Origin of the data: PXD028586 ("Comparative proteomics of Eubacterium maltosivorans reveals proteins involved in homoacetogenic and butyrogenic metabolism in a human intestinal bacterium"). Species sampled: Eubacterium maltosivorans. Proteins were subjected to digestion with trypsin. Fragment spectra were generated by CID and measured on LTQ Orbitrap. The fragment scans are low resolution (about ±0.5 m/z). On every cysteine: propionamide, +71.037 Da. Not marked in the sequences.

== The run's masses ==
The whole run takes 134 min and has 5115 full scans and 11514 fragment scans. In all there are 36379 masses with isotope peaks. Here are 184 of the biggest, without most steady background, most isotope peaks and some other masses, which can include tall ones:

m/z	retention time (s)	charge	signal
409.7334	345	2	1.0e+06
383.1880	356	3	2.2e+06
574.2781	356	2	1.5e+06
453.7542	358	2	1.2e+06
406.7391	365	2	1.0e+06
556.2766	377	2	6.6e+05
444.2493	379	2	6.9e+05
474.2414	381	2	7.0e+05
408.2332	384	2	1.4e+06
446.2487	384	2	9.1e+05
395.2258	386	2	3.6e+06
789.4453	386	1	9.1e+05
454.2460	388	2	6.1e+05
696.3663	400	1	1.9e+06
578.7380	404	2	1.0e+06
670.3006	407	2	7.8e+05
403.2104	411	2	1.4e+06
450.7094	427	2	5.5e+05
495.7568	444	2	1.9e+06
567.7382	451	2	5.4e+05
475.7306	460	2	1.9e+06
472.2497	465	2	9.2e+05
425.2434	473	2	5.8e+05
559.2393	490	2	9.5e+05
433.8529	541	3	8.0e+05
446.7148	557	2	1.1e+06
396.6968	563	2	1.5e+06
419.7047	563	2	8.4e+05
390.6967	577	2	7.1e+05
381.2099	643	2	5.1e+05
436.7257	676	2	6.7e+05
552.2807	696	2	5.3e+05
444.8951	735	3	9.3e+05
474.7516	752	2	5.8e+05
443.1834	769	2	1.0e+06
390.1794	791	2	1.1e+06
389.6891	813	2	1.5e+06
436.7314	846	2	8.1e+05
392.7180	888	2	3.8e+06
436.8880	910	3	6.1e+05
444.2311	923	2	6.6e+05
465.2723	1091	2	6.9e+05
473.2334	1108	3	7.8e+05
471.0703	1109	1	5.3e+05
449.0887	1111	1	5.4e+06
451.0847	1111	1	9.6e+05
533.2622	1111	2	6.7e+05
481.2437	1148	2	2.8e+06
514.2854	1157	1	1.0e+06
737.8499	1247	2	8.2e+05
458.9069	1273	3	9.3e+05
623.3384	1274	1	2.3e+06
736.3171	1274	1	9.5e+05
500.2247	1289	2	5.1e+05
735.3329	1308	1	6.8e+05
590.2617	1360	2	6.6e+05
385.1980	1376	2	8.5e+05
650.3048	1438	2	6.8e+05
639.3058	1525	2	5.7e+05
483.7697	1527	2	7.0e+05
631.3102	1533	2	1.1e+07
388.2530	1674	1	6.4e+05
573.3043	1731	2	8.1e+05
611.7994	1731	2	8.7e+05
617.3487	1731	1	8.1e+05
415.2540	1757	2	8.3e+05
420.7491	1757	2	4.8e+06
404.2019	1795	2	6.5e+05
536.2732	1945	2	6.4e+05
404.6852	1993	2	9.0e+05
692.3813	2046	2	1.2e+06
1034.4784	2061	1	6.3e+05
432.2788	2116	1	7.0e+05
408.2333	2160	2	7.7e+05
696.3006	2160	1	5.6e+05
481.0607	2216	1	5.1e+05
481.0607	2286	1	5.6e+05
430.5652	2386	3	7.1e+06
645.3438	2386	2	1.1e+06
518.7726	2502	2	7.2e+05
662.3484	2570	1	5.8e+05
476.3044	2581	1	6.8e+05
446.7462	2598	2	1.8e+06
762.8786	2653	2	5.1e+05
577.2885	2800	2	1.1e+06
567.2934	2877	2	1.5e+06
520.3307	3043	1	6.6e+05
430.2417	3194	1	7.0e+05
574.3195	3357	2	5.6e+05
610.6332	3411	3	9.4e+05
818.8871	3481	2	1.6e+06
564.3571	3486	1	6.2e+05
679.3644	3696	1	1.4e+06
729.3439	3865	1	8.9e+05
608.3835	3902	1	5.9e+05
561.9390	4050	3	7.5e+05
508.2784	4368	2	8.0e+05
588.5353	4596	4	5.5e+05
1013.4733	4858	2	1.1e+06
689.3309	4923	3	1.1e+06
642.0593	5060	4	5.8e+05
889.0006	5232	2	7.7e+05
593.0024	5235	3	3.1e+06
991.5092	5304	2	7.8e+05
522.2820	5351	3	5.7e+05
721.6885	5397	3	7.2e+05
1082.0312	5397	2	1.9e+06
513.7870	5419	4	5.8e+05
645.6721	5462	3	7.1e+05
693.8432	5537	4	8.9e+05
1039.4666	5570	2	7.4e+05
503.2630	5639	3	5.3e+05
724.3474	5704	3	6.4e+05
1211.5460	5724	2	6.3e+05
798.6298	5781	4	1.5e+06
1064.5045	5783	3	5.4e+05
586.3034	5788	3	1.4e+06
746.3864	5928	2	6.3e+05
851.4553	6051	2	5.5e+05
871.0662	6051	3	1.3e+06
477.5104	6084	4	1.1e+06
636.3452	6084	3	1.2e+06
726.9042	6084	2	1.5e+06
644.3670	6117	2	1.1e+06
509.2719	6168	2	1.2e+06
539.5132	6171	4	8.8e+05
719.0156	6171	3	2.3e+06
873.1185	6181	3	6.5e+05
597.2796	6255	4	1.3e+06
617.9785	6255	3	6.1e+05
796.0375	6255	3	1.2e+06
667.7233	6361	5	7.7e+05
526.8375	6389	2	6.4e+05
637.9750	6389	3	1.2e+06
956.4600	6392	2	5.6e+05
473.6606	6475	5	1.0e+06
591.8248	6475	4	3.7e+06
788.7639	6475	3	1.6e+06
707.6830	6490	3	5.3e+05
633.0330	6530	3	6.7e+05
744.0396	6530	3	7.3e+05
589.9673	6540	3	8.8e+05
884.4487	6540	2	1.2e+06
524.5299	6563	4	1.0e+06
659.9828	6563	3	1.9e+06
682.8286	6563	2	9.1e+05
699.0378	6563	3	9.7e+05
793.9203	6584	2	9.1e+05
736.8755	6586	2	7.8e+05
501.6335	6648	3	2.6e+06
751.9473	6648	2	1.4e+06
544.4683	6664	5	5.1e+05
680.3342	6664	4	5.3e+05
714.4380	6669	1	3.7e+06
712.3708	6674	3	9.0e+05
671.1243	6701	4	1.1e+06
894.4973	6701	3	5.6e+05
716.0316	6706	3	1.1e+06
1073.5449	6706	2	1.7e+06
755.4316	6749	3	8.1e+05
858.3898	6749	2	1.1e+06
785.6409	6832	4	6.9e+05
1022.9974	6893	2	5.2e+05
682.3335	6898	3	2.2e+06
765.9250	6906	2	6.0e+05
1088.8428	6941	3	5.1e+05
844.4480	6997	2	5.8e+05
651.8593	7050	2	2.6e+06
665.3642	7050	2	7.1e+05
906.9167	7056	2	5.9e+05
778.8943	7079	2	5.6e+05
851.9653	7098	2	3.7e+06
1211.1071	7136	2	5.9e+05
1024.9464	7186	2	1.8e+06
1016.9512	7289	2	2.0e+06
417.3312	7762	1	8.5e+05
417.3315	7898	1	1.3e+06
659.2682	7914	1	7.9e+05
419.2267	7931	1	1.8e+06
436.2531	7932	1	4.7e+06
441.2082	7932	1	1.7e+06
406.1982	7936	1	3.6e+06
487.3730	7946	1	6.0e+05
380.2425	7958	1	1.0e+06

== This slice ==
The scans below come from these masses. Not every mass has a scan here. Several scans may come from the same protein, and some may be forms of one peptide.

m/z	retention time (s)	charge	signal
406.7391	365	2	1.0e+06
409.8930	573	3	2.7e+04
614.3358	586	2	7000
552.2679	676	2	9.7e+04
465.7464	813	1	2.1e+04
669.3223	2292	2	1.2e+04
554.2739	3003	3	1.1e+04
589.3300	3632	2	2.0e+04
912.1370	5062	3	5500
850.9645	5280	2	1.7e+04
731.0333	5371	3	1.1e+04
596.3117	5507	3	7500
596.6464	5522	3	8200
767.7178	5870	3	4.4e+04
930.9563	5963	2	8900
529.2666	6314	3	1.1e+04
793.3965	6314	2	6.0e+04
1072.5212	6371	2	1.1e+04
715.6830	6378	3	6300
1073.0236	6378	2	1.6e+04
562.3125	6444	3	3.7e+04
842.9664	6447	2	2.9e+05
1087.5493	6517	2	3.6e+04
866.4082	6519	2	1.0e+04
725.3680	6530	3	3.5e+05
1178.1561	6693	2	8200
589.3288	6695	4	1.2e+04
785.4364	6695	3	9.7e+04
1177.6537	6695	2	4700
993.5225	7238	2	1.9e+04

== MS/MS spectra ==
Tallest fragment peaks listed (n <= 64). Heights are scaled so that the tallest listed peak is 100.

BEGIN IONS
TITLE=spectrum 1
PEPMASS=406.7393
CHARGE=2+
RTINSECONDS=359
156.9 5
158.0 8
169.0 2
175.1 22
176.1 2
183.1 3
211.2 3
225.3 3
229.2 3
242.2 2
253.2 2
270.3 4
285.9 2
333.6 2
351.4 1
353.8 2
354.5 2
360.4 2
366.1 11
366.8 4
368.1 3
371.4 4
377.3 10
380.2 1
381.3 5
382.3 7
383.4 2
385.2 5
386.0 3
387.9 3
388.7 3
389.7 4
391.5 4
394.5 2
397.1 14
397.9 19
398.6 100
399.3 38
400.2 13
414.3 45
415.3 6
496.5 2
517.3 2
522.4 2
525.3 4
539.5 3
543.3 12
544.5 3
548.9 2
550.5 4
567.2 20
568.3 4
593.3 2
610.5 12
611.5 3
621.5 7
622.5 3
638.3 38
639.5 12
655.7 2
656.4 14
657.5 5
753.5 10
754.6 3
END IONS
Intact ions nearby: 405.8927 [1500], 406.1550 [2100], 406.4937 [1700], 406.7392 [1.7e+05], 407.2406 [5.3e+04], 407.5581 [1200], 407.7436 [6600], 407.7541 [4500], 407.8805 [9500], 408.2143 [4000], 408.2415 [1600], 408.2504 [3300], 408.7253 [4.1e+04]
Peak identities:
y1 175.1
y4 414.3
y5 543.3
y6 656.4
b2 270.3
b5 567.2
b6 638.3
y1-NH3 158.0
y2-NH3 229.2
y5-H2O 525.3
b2-NH3 253.2
b3-NH3 382.3
a2 242.2
p-H2O++ 397.9
p-NH3++ 398.6
b3-NH3 M+1 383.4
y4 M+1 415.3
y5 M+1 544.5
b5 M+1 568.3
y6 M+1 657.5
Plausible peptides:
  RIEPAAR | 0.99

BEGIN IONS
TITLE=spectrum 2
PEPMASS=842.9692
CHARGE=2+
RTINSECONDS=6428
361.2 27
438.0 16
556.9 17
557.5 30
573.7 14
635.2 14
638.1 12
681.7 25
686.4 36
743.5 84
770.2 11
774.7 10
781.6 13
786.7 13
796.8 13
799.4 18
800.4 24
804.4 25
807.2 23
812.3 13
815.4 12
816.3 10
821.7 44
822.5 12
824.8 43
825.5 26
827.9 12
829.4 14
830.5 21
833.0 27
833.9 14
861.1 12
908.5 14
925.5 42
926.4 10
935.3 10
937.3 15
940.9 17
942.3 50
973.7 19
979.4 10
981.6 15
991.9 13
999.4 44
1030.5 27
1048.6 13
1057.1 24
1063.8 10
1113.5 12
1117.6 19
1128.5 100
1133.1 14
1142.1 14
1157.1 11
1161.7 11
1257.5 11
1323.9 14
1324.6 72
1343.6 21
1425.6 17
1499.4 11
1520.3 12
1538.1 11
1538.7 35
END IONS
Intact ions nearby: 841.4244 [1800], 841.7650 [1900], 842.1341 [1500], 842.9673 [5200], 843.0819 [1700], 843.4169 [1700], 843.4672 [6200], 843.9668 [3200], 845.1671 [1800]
Peak identities:
y3 361.2
y5 557.5
y6 686.4
y7 743.5
y9 973.7
y10 1030.5
y11 1117.6
y13 1343.6
b10 942.3
b11 999.4
b12 1128.5
b14 1324.6
b15 1425.6
b16 1538.7
b7-NH3 638.1
Plausible peptides:
  NAGVLLSGMVGEPVTIK | 0.99

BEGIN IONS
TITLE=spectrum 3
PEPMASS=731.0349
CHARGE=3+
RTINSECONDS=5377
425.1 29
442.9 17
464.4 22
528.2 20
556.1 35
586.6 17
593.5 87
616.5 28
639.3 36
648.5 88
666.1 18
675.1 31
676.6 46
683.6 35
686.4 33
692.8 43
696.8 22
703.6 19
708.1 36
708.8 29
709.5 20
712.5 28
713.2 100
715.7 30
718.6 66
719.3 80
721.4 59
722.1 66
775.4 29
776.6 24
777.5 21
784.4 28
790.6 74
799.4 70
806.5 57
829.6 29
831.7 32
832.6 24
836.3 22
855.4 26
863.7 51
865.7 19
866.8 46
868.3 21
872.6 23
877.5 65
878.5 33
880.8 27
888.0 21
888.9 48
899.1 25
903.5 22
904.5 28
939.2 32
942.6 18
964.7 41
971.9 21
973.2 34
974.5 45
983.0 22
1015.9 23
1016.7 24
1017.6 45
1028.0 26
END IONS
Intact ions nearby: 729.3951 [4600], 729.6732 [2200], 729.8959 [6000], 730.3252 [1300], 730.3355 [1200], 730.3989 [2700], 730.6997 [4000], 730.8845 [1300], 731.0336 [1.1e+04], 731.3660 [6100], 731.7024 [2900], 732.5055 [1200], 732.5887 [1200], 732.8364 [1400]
Peak identities:
y4 464.4
y5 593.5
y7 806.5
y8 877.5
y16++ 888.9
y17++ 939.2
y18++ 974.5
b5 528.2
y8 M+1 878.5
Plausible peptides:
  EIATLKM(ox)PDLNAANVESAMR as its M+1 isotope | 0.99

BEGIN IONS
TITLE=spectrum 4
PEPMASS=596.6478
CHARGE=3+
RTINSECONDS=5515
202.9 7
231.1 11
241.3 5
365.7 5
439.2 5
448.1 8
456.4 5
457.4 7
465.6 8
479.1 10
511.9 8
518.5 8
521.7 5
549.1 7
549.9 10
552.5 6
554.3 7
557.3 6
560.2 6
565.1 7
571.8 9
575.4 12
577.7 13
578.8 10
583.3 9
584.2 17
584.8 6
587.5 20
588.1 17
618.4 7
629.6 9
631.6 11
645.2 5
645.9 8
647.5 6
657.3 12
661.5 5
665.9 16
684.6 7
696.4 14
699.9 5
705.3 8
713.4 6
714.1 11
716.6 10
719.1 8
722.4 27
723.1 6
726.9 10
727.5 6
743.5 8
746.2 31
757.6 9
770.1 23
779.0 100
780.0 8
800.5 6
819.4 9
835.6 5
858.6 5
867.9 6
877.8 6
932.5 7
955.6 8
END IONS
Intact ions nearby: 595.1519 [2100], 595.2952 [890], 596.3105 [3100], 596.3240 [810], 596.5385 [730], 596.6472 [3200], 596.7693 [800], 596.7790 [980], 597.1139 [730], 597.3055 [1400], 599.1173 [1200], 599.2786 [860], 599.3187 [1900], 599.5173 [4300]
Peak identities:
y5 618.4
y11++ 665.9
y12++ 722.4
y13++ 779.0
b2 231.1
b4 457.4
b8 955.6
b13++ 757.6
y13-H2O++ 770.1
b4-H2O 439.2
b5-H2O 554.3
Plausible peptides:
  TEILDRLNTLDDNVR as its M+1 isotope | 0.99

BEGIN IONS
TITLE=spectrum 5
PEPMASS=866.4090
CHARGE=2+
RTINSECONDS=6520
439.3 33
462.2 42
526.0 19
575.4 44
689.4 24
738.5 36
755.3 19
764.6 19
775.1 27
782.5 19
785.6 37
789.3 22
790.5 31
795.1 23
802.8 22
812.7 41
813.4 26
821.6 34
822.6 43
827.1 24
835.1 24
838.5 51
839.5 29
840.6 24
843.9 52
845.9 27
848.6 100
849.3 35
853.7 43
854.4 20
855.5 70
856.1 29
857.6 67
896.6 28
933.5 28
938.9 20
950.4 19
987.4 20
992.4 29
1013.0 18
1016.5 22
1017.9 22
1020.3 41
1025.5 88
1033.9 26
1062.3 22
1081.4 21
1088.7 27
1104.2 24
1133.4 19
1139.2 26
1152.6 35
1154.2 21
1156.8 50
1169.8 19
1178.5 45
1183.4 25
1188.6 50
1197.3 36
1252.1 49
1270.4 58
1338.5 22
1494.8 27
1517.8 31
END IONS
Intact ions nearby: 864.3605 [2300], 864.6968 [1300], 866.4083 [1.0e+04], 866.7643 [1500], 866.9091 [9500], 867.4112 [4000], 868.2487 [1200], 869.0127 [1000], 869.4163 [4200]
Peak identities:
y3 462.2
y4 575.4
y5 738.5
y6 853.7
y8 1025.5
y9 1188.6
y12 1517.8
b6-H2O 689.4
b7-H2O 790.5
p-H2O++ 857.6
Plausible peptides:
  TIDDVYTADYLWEK | 0.99

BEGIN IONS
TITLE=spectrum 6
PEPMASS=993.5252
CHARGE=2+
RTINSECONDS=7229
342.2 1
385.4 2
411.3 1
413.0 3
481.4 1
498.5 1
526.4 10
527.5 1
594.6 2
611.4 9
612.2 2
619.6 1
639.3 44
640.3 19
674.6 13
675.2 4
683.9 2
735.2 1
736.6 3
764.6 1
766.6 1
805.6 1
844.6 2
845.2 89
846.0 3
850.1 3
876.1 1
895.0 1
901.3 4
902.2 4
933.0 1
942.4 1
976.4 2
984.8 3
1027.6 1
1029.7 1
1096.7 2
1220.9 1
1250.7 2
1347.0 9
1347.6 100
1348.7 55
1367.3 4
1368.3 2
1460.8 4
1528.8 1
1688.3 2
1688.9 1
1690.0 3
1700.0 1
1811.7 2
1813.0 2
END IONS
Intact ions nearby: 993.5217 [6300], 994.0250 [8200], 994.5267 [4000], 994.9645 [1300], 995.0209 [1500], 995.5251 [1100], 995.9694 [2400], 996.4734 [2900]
Peak identities:
y11 1347.6
y11++ 674.6
y12 1460.8
y14++ 845.2
y15++ 901.3
b5 526.4
b6 639.3
b7 736.6
b16 1811.7
a6 611.4
p-H2O++ 984.8
b5 M+1 527.5
b6 M+1 640.3
y11 M+1 1348.7
Plausible peptides:
  ALLPMIPPEEEFPYAIR | 0.99

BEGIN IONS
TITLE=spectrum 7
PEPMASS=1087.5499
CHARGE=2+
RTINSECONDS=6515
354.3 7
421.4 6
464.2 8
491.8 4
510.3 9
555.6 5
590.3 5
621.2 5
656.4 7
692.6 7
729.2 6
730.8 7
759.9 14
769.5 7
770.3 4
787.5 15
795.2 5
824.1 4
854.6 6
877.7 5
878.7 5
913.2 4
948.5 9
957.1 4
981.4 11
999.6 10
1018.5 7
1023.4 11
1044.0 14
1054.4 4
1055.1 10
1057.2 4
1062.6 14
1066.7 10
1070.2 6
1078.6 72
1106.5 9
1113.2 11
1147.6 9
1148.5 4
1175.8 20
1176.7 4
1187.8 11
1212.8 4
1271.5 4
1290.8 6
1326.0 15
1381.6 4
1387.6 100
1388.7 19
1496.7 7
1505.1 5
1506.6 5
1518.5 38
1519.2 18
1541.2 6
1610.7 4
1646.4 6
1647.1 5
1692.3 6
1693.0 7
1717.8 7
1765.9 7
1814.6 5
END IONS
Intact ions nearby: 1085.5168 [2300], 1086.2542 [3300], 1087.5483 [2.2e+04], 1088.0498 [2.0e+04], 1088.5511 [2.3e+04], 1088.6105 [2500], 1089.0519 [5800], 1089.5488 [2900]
Peak identities:
y4 464.2
y6 692.6
y9 948.5
y10 1062.6
y11 1175.8
y12 1290.8
y13 1387.6
y14 1518.5
y14++ 759.9
y15++ 824.1
y19++ 1023.4
b6 656.4
b7 787.5
b9 999.6
b5-H2O 510.3
b7-H2O 769.5
b9-H2O 981.4
b16-H2O 1693.0
p-H2O++ 1078.6
b7-H2O M+1 770.3
y11 M+1 1176.7
y13 M+1 1388.7
Plausible peptides:
  EIATLKMPDLNAANVESAMR | 0.99

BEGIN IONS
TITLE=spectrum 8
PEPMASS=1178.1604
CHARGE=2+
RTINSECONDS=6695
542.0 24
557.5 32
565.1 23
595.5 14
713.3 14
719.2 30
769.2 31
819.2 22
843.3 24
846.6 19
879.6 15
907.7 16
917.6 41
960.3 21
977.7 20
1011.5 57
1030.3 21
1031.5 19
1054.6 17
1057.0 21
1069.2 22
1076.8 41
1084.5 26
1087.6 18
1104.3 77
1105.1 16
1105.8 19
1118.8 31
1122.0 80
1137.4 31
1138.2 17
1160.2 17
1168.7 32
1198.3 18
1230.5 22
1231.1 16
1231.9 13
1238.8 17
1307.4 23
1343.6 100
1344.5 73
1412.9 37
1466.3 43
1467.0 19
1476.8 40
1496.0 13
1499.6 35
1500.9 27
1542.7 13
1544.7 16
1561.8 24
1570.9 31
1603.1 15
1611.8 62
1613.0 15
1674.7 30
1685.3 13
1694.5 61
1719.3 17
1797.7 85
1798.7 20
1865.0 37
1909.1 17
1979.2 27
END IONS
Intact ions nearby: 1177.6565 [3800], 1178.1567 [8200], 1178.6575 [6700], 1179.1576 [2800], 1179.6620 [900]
Peak identities:
y5 557.5
y10 1030.3
y12 1230.5
y13 1343.6
y15 1499.6
y16 1570.9
b5 542.0
b10 1011.5
b16 1611.8
b18 1797.7
p-H2O++ 1168.7
y13 M+1 1344.5
b18 M+1 1798.7
Plausible peptides:
  IAEVEKNAGVLLSGMVGEPVTIK as its M+1 isotope | 0.60
  none of these | 0.40

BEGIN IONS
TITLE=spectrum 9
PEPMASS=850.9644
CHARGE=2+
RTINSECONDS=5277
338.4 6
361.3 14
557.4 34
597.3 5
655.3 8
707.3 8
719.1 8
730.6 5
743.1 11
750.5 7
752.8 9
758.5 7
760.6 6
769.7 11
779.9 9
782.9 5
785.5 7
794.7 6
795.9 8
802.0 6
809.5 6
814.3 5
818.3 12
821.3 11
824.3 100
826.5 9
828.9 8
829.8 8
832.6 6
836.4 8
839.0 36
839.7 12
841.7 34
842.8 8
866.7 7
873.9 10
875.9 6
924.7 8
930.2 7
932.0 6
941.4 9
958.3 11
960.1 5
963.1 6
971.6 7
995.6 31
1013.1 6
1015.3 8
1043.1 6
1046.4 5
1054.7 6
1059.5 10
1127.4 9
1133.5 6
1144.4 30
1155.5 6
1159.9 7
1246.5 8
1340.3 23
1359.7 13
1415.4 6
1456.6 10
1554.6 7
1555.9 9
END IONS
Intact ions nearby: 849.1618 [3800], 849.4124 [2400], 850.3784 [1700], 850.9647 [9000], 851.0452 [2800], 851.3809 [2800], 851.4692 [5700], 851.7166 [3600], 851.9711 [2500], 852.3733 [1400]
Compared with scan 2, this peptide measures about 15.99 Da heavier. Shared peaks include that scan's y3, y5 and y7. Moved by the same mass: that scan's b10 to 958.3, b11 to 1015.3, b12 to 1144.4, b14 to 1340.3, b16 to 1554.6.
Peak identities:
y3 361.3
y5 557.4
y7 743.1
y10 1046.4
y11 1133.5
y12 1246.5
y13 1359.7
y15++ 758.5
b7 655.3
b10 958.3
b11 1015.3
b12 1144.4
b14 1340.3
b16 1554.6
b10-NH3 941.4
b12-NH3 1127.4
p-H2O++ 841.7
Plausible peptides:
  NAGVLLSGM(ox)VGEPVTIK | 0.99

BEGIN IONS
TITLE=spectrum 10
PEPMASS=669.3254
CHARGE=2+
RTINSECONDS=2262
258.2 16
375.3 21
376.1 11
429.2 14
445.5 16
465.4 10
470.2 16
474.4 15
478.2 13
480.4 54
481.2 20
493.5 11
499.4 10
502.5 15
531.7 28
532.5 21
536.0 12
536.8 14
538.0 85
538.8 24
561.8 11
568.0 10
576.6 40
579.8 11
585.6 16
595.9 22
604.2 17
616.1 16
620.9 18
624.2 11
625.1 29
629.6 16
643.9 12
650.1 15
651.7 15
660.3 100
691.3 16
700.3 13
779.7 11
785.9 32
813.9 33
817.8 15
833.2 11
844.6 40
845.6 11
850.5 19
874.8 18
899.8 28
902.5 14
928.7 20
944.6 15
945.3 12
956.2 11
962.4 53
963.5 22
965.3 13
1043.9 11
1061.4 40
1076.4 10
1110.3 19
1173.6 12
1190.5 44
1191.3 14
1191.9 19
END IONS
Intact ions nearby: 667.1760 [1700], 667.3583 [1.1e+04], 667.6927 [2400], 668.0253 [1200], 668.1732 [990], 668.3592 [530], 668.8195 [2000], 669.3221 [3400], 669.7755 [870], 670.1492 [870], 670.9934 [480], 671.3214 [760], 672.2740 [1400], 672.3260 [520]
Peak identities:
y3 375.3
y7 844.6
y8++ 480.4
y9++ 538.0
b8 962.4
b9 1061.4
b10 1190.5
y2-H2O 258.2
b8-NH3 945.3
b10-NH3 1173.6
y7 M+1 845.6
b8 M+1 963.5
Plausible peptides:
  FDDDRIAEVEK as its M+1 isotope | 0.99

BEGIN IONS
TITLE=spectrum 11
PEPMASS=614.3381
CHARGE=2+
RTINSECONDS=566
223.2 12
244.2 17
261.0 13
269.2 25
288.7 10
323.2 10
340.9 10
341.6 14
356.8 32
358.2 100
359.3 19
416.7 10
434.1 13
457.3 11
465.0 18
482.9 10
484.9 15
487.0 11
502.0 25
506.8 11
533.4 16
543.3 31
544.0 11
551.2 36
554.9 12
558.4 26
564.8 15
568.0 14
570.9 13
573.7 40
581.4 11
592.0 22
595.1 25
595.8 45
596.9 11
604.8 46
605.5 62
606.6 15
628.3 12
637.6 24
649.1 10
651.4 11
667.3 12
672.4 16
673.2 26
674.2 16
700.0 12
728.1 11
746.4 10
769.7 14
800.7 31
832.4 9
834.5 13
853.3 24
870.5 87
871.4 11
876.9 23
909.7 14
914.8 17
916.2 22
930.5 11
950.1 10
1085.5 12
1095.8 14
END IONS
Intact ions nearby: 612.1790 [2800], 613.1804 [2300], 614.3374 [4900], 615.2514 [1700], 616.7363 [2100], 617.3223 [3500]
Peak identities:
y2 261.0
y3 358.2
y4 457.3
y7 672.4
y8 800.7
y11 1085.5
y11++ 543.3
b10 870.5
y2-NH3 244.2
p-H2O++ 605.5
y3 M+1 359.3
b10 M+1 871.4
Plausible peptides:
  AAGIDKASGVPNK | 0.98

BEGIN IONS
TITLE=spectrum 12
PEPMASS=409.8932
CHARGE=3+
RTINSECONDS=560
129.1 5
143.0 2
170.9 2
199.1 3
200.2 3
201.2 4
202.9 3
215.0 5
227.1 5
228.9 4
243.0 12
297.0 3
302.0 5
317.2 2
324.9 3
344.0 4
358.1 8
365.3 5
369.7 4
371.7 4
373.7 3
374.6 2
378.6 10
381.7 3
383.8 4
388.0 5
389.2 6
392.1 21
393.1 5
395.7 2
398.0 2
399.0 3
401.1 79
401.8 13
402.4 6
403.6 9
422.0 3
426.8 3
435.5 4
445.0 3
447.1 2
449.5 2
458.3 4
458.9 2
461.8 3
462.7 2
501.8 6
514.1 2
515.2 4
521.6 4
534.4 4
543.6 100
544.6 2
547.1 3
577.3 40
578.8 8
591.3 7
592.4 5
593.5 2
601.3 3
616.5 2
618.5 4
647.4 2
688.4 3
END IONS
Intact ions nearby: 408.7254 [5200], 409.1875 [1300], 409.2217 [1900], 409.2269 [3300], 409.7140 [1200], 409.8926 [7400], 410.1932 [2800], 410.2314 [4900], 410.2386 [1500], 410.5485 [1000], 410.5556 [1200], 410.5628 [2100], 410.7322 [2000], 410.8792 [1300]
Peak identities:
y6 601.3
y8++ 401.1
y11++ 543.6
y2-H2O 243.0
y8-H2O++ or y8-NH3++ 392.1
Plausible peptides:
  AAGIDKASGVPNK | 0.99

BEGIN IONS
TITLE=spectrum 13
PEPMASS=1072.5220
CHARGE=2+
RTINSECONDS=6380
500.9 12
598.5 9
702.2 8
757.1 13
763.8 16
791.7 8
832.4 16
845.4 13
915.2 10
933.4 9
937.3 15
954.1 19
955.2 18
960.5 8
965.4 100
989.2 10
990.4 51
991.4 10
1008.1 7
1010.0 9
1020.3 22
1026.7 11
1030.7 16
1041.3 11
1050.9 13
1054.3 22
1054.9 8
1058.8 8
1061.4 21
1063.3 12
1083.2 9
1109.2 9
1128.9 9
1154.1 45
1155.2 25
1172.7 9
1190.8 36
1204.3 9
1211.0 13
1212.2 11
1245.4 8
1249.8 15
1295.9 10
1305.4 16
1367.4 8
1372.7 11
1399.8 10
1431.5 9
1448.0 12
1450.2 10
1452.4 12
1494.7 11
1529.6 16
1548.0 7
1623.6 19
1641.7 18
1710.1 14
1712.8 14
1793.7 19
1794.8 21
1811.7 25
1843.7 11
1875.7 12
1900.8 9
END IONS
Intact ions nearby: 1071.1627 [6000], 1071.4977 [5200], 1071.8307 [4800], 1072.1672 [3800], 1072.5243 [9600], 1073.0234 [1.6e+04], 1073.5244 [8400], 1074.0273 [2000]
Peak identities:
y8 832.4
y9 933.4
y10 990.4
y11 1061.4
y12 1190.8
y14 1431.5
b8 954.1
b9 1083.2
b15 1641.7
b16 1712.8
b17 1811.7
b8-NH3 937.3
b14-H2O 1494.7
b15-H2O 1623.6
b17-H2O 1793.7
p-H2O++ 1063.3
y10 M+1 991.4
b17-H2O M+1 1794.8
Plausible peptides:
  AEYAYDQLEAGTSLEAVVSK | 0.99

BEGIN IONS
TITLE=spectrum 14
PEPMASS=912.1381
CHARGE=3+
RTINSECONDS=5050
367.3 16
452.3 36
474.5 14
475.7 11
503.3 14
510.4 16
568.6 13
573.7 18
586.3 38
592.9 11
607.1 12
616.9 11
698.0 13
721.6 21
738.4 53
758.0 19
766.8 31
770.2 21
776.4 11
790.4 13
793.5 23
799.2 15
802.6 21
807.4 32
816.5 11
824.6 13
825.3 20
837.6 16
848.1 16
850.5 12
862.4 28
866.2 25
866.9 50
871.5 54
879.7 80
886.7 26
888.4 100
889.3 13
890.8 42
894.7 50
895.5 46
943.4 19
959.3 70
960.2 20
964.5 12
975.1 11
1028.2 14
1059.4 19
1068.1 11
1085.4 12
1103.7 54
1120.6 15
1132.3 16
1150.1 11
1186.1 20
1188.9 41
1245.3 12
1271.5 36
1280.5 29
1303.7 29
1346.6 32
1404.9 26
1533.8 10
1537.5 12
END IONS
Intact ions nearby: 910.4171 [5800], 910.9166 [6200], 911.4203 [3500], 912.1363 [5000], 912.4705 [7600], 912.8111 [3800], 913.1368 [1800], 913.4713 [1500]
Peak identities:
y4 474.5
y8 862.4
y17++ 866.2
b7 790.4
b8++ 452.3
b13 1404.9
b17++ 888.4
b23++ 1188.9
b24++ 1245.3
y20-H2O++ 1028.2
b17-H2O++ 879.7
b14-H2O++ or y15-H2O++ 758.0
y15++ or b14++ 766.8
y16++ or b15++ 816.5
y11 or b10 1103.7
Plausible peptides:
  LAENHPQLTVVSDQVGSPTSTVDLAR | 0.99

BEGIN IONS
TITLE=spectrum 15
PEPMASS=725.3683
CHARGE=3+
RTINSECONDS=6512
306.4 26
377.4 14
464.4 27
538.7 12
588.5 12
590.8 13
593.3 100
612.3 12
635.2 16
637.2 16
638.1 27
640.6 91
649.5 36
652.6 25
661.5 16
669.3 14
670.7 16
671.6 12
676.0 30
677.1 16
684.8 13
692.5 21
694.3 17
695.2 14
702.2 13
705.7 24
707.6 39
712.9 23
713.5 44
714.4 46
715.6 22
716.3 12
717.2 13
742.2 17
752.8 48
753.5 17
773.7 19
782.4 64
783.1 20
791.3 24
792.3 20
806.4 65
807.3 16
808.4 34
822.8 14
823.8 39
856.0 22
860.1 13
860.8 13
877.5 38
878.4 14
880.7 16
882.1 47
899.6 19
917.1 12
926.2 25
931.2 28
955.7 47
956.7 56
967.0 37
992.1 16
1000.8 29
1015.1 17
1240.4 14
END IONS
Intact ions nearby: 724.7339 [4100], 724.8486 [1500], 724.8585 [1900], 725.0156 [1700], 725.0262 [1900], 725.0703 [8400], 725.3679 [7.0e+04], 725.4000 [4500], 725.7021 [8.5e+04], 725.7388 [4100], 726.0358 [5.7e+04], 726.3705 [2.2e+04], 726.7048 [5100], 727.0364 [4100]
Peak identities:
y5 593.3
y6 692.5
y7 806.4
y8 877.5
y11++ 588.5
y13++ 694.3
y15++ 823.8
y16++ 880.7
y17++ 931.2
b12++ 649.5
b14++ 742.2
b16++ 856.0
b17++ 899.6
b19++ 1000.8
b12-H2O++ 640.6
b13-H2O++ 676.0
b18-H2O++ 926.2
y7 M+1 807.3
y8 M+1 878.4
Plausible peptides:
  EIATLKMPDLNAANVESAMR | 0.99

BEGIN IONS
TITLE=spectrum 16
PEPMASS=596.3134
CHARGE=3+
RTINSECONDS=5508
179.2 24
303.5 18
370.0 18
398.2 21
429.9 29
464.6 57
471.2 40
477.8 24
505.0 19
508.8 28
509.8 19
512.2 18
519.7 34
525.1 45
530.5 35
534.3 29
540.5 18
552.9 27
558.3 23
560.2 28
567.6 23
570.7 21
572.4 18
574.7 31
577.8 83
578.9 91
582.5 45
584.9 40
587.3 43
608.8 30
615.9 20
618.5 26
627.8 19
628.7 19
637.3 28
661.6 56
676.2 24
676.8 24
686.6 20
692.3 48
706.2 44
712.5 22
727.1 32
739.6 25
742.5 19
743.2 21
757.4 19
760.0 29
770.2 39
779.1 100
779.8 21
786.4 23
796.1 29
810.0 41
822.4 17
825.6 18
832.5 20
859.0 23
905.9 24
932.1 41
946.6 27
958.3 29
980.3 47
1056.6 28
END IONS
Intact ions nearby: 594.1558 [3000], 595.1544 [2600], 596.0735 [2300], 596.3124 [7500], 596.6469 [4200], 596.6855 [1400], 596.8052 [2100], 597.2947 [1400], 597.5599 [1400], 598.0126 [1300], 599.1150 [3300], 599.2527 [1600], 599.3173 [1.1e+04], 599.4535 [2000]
Peak identities:
y5 618.5
y7 832.5
y8 946.6
y9++ 530.5
y10++ 608.8
y13++ 779.1
b5 572.4
b9 1056.6
b13++ 757.4
y13+++ or b9-H2O++ 519.7
Plausible peptides:
  TEILDRLNTLDDNVR | 0.40
  none of these | 0.60

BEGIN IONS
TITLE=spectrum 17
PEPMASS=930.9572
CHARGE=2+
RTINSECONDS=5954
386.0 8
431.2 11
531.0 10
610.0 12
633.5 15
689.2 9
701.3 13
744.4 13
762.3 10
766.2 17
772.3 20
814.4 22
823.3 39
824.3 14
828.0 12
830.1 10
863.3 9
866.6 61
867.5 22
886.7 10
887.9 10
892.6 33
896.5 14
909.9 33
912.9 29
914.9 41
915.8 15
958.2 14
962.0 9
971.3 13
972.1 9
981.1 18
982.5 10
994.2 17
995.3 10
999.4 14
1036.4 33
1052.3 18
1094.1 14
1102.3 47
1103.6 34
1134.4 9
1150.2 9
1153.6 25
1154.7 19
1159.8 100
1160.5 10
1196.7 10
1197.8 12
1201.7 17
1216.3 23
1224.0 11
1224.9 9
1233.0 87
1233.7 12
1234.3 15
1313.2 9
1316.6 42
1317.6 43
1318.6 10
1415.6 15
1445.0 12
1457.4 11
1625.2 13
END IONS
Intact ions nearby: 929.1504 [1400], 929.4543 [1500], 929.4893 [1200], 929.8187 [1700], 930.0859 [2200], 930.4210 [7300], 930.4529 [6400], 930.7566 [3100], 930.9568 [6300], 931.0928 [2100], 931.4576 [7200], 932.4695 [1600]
Peak identities:
y6 866.6
y8 1052.3
y9 1153.6
y10 1316.6
y11 1415.6
y13++ 823.3
b9 994.2
b6-H2O 689.2
y6 M+1 867.5
b9 M+1 995.3
y9 M+1 1154.7
y10 M+1 1317.6
Plausible peptides:
  TIDDVYTADYLWEKK as its M+1 isotope | 0.99

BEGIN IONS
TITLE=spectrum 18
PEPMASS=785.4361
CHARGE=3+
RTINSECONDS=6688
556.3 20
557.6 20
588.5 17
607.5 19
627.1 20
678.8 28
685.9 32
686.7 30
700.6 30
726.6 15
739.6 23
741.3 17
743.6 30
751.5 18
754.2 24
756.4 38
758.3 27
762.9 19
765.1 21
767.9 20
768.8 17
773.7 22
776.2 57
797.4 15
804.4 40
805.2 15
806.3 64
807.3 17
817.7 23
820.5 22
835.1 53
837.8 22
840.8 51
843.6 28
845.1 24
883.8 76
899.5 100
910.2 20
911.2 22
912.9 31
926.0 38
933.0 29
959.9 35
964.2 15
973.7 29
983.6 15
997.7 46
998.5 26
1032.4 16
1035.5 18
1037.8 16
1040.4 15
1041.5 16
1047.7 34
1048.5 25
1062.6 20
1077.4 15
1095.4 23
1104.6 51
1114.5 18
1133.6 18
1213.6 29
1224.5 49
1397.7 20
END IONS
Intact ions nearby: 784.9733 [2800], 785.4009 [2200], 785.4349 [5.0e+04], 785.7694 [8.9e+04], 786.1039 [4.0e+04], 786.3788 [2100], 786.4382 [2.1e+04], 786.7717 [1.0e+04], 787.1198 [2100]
Compared with scan 2, the neutral mass is about 669.36 Da heavier. The peaks in common include scan 2's y5, y7 and y9.
Peak identities:
y5 557.6
y7 743.6
y9 973.7
b17++ 835.1
b18++ 899.5
b20++ 997.7
b22++ 1104.6
y7-NH3 726.6
Plausible peptides:
  IAEVEKNAGVLLSGMVGEPVTIK | 0.90

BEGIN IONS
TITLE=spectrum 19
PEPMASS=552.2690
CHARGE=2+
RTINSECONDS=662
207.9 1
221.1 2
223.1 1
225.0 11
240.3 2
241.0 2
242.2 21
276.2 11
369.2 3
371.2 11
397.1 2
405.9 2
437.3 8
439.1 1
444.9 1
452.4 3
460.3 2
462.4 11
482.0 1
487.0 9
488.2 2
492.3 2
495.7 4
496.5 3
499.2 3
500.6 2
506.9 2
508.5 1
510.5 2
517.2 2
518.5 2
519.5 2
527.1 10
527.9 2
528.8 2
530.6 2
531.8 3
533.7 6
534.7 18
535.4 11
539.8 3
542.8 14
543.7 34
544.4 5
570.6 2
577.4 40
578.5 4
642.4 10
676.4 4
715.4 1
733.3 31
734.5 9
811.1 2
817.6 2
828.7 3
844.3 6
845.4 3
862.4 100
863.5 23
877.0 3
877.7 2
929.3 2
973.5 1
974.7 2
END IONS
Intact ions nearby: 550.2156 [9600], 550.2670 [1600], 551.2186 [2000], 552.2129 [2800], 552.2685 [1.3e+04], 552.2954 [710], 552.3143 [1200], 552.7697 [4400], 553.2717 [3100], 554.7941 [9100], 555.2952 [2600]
Peak identities:
y2 276.2
y4 462.4
y5 577.4
y6 676.4
y7 733.3
y8 862.4
y9++ 495.7
b2 242.2
b3 371.2
b6 642.4
y9-H2O++ 487.0
b2-NH3 225.0
p-H2O++ 543.7
y5 M+1 578.5
y7 M+1 734.5
y8 M+1 863.5
Plausible peptides:
  LQEGVDGETR | 0.99

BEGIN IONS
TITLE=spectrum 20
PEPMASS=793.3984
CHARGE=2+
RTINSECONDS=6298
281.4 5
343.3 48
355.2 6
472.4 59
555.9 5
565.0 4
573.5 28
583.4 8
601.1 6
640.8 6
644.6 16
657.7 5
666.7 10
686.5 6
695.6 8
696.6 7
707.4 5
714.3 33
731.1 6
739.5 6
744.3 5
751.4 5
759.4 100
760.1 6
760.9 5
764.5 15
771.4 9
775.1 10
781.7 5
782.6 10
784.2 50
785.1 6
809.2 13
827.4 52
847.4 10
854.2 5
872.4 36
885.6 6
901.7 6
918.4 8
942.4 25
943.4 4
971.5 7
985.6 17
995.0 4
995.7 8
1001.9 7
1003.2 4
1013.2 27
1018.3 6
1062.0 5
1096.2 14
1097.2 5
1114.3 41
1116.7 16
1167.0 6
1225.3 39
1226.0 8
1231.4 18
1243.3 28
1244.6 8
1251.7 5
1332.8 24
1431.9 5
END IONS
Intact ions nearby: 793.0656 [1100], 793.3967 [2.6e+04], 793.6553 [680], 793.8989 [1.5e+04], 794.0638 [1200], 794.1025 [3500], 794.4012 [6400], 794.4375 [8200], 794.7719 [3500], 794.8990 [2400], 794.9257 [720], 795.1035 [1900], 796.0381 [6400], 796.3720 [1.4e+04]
Peak identities:
y3 343.3
y4 472.4
y5 573.5
y7 759.4
y8 872.4
y9 985.6
y10 1116.7
y11 1231.4
y12 1332.8
y12++ 666.7
y13 1431.9
b4 355.2
b6 601.1
b7 714.3
b8 827.4
b9 942.4
b11 1114.3
b6-H2O 583.4
b8-H2O 809.2
b10-H2O 995.7
p-H2O++ 784.2
b9 M+1 943.4
Plausible peptides:
  GPVTDMLIDATEPAR | 0.99

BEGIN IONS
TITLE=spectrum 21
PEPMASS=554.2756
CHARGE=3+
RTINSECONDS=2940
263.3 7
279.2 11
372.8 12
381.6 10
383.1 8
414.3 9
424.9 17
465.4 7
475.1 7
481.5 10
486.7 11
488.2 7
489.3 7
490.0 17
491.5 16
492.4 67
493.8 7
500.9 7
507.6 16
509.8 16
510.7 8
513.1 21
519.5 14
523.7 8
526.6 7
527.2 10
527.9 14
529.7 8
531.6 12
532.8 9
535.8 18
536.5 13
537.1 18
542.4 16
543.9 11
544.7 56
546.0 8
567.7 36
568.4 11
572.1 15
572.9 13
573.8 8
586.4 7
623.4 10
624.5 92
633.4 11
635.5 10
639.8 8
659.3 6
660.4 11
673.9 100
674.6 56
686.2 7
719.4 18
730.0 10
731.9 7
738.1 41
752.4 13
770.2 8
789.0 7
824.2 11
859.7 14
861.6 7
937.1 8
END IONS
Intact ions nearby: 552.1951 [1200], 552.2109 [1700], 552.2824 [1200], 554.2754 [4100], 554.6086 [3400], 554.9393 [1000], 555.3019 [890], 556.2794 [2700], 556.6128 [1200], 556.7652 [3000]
Peak identities:
y10++ 567.7
y11++ 624.5
y12++ 673.9
y13++ 738.1
y13+++ 492.4
b5 527.2
b10++ 507.6
b4 or y3-H2O 414.3
Plausible peptides:
  DAQVLDGLSNDTEKR | 0.99

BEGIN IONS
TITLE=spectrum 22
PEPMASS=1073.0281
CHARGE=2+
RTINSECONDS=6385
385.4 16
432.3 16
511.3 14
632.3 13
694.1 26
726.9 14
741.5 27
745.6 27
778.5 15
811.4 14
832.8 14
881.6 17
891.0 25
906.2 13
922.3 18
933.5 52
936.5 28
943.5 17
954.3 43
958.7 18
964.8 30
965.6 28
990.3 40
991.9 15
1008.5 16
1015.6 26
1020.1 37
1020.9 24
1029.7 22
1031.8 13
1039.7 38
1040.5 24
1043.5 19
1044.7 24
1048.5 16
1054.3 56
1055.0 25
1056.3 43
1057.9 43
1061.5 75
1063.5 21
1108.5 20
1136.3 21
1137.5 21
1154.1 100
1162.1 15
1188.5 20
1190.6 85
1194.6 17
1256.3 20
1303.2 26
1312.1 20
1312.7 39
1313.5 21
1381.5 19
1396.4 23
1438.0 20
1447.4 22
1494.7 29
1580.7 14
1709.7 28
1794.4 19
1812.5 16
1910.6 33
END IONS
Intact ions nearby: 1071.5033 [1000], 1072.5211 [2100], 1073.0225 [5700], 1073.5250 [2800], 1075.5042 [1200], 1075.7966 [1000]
Peak identities:
y4 432.3
y6 632.3
y7 745.6
y9 933.5
y10 990.3
y11 1061.5
y12 1190.6
y16 1709.7
y17++ 891.0
b8 954.3
b10 1154.1
b12 1312.7
b18 1910.6
y11-H2O 1043.5
b8-H2O 936.5
b10-H2O 1136.3
b10-NH3 1137.5
b13-H2O 1381.5
b14-H2O 1494.7
p-H2O++ 1063.5
Plausible peptides:
  AEYAYDQLEAGTSLEAVVSK as its M+1 isotope | 0.99

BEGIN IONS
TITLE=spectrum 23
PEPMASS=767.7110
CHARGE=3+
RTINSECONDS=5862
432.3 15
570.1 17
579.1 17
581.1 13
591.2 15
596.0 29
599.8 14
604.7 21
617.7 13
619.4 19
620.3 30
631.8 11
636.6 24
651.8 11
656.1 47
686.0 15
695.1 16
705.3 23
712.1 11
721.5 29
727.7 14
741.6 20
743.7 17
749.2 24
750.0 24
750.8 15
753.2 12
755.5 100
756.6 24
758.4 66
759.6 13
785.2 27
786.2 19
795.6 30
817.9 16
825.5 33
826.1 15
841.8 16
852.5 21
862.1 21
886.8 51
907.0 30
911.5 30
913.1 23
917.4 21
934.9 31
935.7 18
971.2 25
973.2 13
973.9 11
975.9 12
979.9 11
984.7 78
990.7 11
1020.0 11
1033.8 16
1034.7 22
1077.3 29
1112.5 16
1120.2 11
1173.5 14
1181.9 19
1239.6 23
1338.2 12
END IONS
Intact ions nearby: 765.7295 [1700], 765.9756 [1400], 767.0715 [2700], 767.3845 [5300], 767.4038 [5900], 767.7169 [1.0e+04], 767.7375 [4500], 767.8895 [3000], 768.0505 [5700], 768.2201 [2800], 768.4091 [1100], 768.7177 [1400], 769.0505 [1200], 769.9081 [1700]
Peak identities: no assignments
Plausible peptides: none found

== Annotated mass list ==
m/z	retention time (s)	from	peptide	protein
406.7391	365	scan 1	RIEPAAR	Uncharacterized protein (A0A4P9C3F6)
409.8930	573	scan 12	AAGIDKASGVPNK	rplK
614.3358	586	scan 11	AAGIDKASGVPNK	rplK
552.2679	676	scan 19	LQEGVDGETR	Uncharacterized protein (A0A2A5T8D1)
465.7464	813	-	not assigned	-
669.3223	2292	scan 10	FDDDRIAEVEK as its M+1 isotope	Uncharacterized protein (A0A4P9C3F6)
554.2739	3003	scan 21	DAQVLDGLSNDTEKR	pnp
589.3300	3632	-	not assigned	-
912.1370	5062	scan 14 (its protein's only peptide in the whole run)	LAENHPQLTVVSDQVGSPTSTVDLAR	rfbD (rests on one peptide)
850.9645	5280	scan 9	NAGVLLSGM(ox)VGEPVTIK	Uncharacterized protein (A0A4P9C3F6)
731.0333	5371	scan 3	EIATLKM(ox)PDLNAANVESAMR as its M+1 isotope	rplK
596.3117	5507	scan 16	TEILDRLNTLDDNVR (only a guess)	fructose-bisphosphate aldolase (A0A4P9CCH4), if the peptide is right
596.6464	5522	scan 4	TEILDRLNTLDDNVR as its M+1 isotope	fructose-bisphosphate aldolase (A0A4P9CCH4)
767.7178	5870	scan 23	not assigned	-
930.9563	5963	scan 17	TIDDVYTADYLWEKK as its M+1 isotope	fructose-bisphosphate aldolase (A0A4P9CCH4)
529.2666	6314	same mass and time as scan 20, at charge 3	GPVTDMLIDATEPAR	Uncharacterized protein (A0A4P9C3F6)
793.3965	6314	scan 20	GPVTDMLIDATEPAR	Uncharacterized protein (A0A4P9C3F6)
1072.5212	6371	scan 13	AEYAYDQLEAGTSLEAVVSK	Uncharacterized protein (A0A4P9C3F6)
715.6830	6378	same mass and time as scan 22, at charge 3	AEYAYDQLEAGTSLEAVVSK as its M+1 isotope	Uncharacterized protein (A0A4P9C3F6)
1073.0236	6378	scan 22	AEYAYDQLEAGTSLEAVVSK as its M+1 isotope	Uncharacterized protein (A0A4P9C3F6)
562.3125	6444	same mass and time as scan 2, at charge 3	NAGVLLSGMVGEPVTIK	Uncharacterized protein (A0A4P9C3F6)
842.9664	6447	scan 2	NAGVLLSGMVGEPVTIK	Uncharacterized protein (A0A4P9C3F6)
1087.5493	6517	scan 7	EIATLKMPDLNAANVESAMR	rplK
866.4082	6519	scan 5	TIDDVYTADYLWEK	fructose-bisphosphate aldolase (A0A4P9CCH4)
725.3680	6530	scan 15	EIATLKMPDLNAANVESAMR	rplK
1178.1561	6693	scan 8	IAEVEKNAGVLLSGMVGEPVTIK as its M+1 isotope (uncertain)	Uncharacterized protein (A0A4P9C3F6), if the peptide is right
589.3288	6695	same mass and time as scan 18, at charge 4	IAEVEKNAGVLLSGMVGEPVTIK	Uncharacterized protein (A0A4P9C3F6)
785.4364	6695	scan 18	IAEVEKNAGVLLSGMVGEPVTIK	Uncharacterized protein (A0A4P9C3F6)
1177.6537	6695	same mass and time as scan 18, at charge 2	IAEVEKNAGVLLSGMVGEPVTIK	Uncharacterized protein (A0A4P9C3F6)
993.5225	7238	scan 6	ALLPMIPPEEEFPYAIR	pnp

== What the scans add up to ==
- Scans 1, 2, 9, 10, 13, 18, 20 and 22: 6 peptides of Uncharacterized protein (CPZ25_000625, A0A4P9C3F6). These scans cover residues 389-403, 411-458 and 461-467 of its 593 residues. Scan 8 may belong here too.
- Scans 3, 7, 11, 12 and 15: 2 peptides of Large ribosomal subunit protein uL11 (rplK, A0A4P9CCG9). These scans cover residues 82-94 and 107-126 of its 141 residues.
- Scans 4, 5 and 17: 3 peptides of fructose-bisphosphate aldolase (CPZ25_019360, A0A4P9CCH4). These scans cover residues 81-95 and 195-209 of its 295 residues. Scan 16 may belong here too.
- Scans 6 and 21: 2 peptides of Polyribonucleotide nucleotidyltransferase (pnp, A0A4P9C4Q7). These scans cover residues 357-371 and 406-422 of its 692 residues.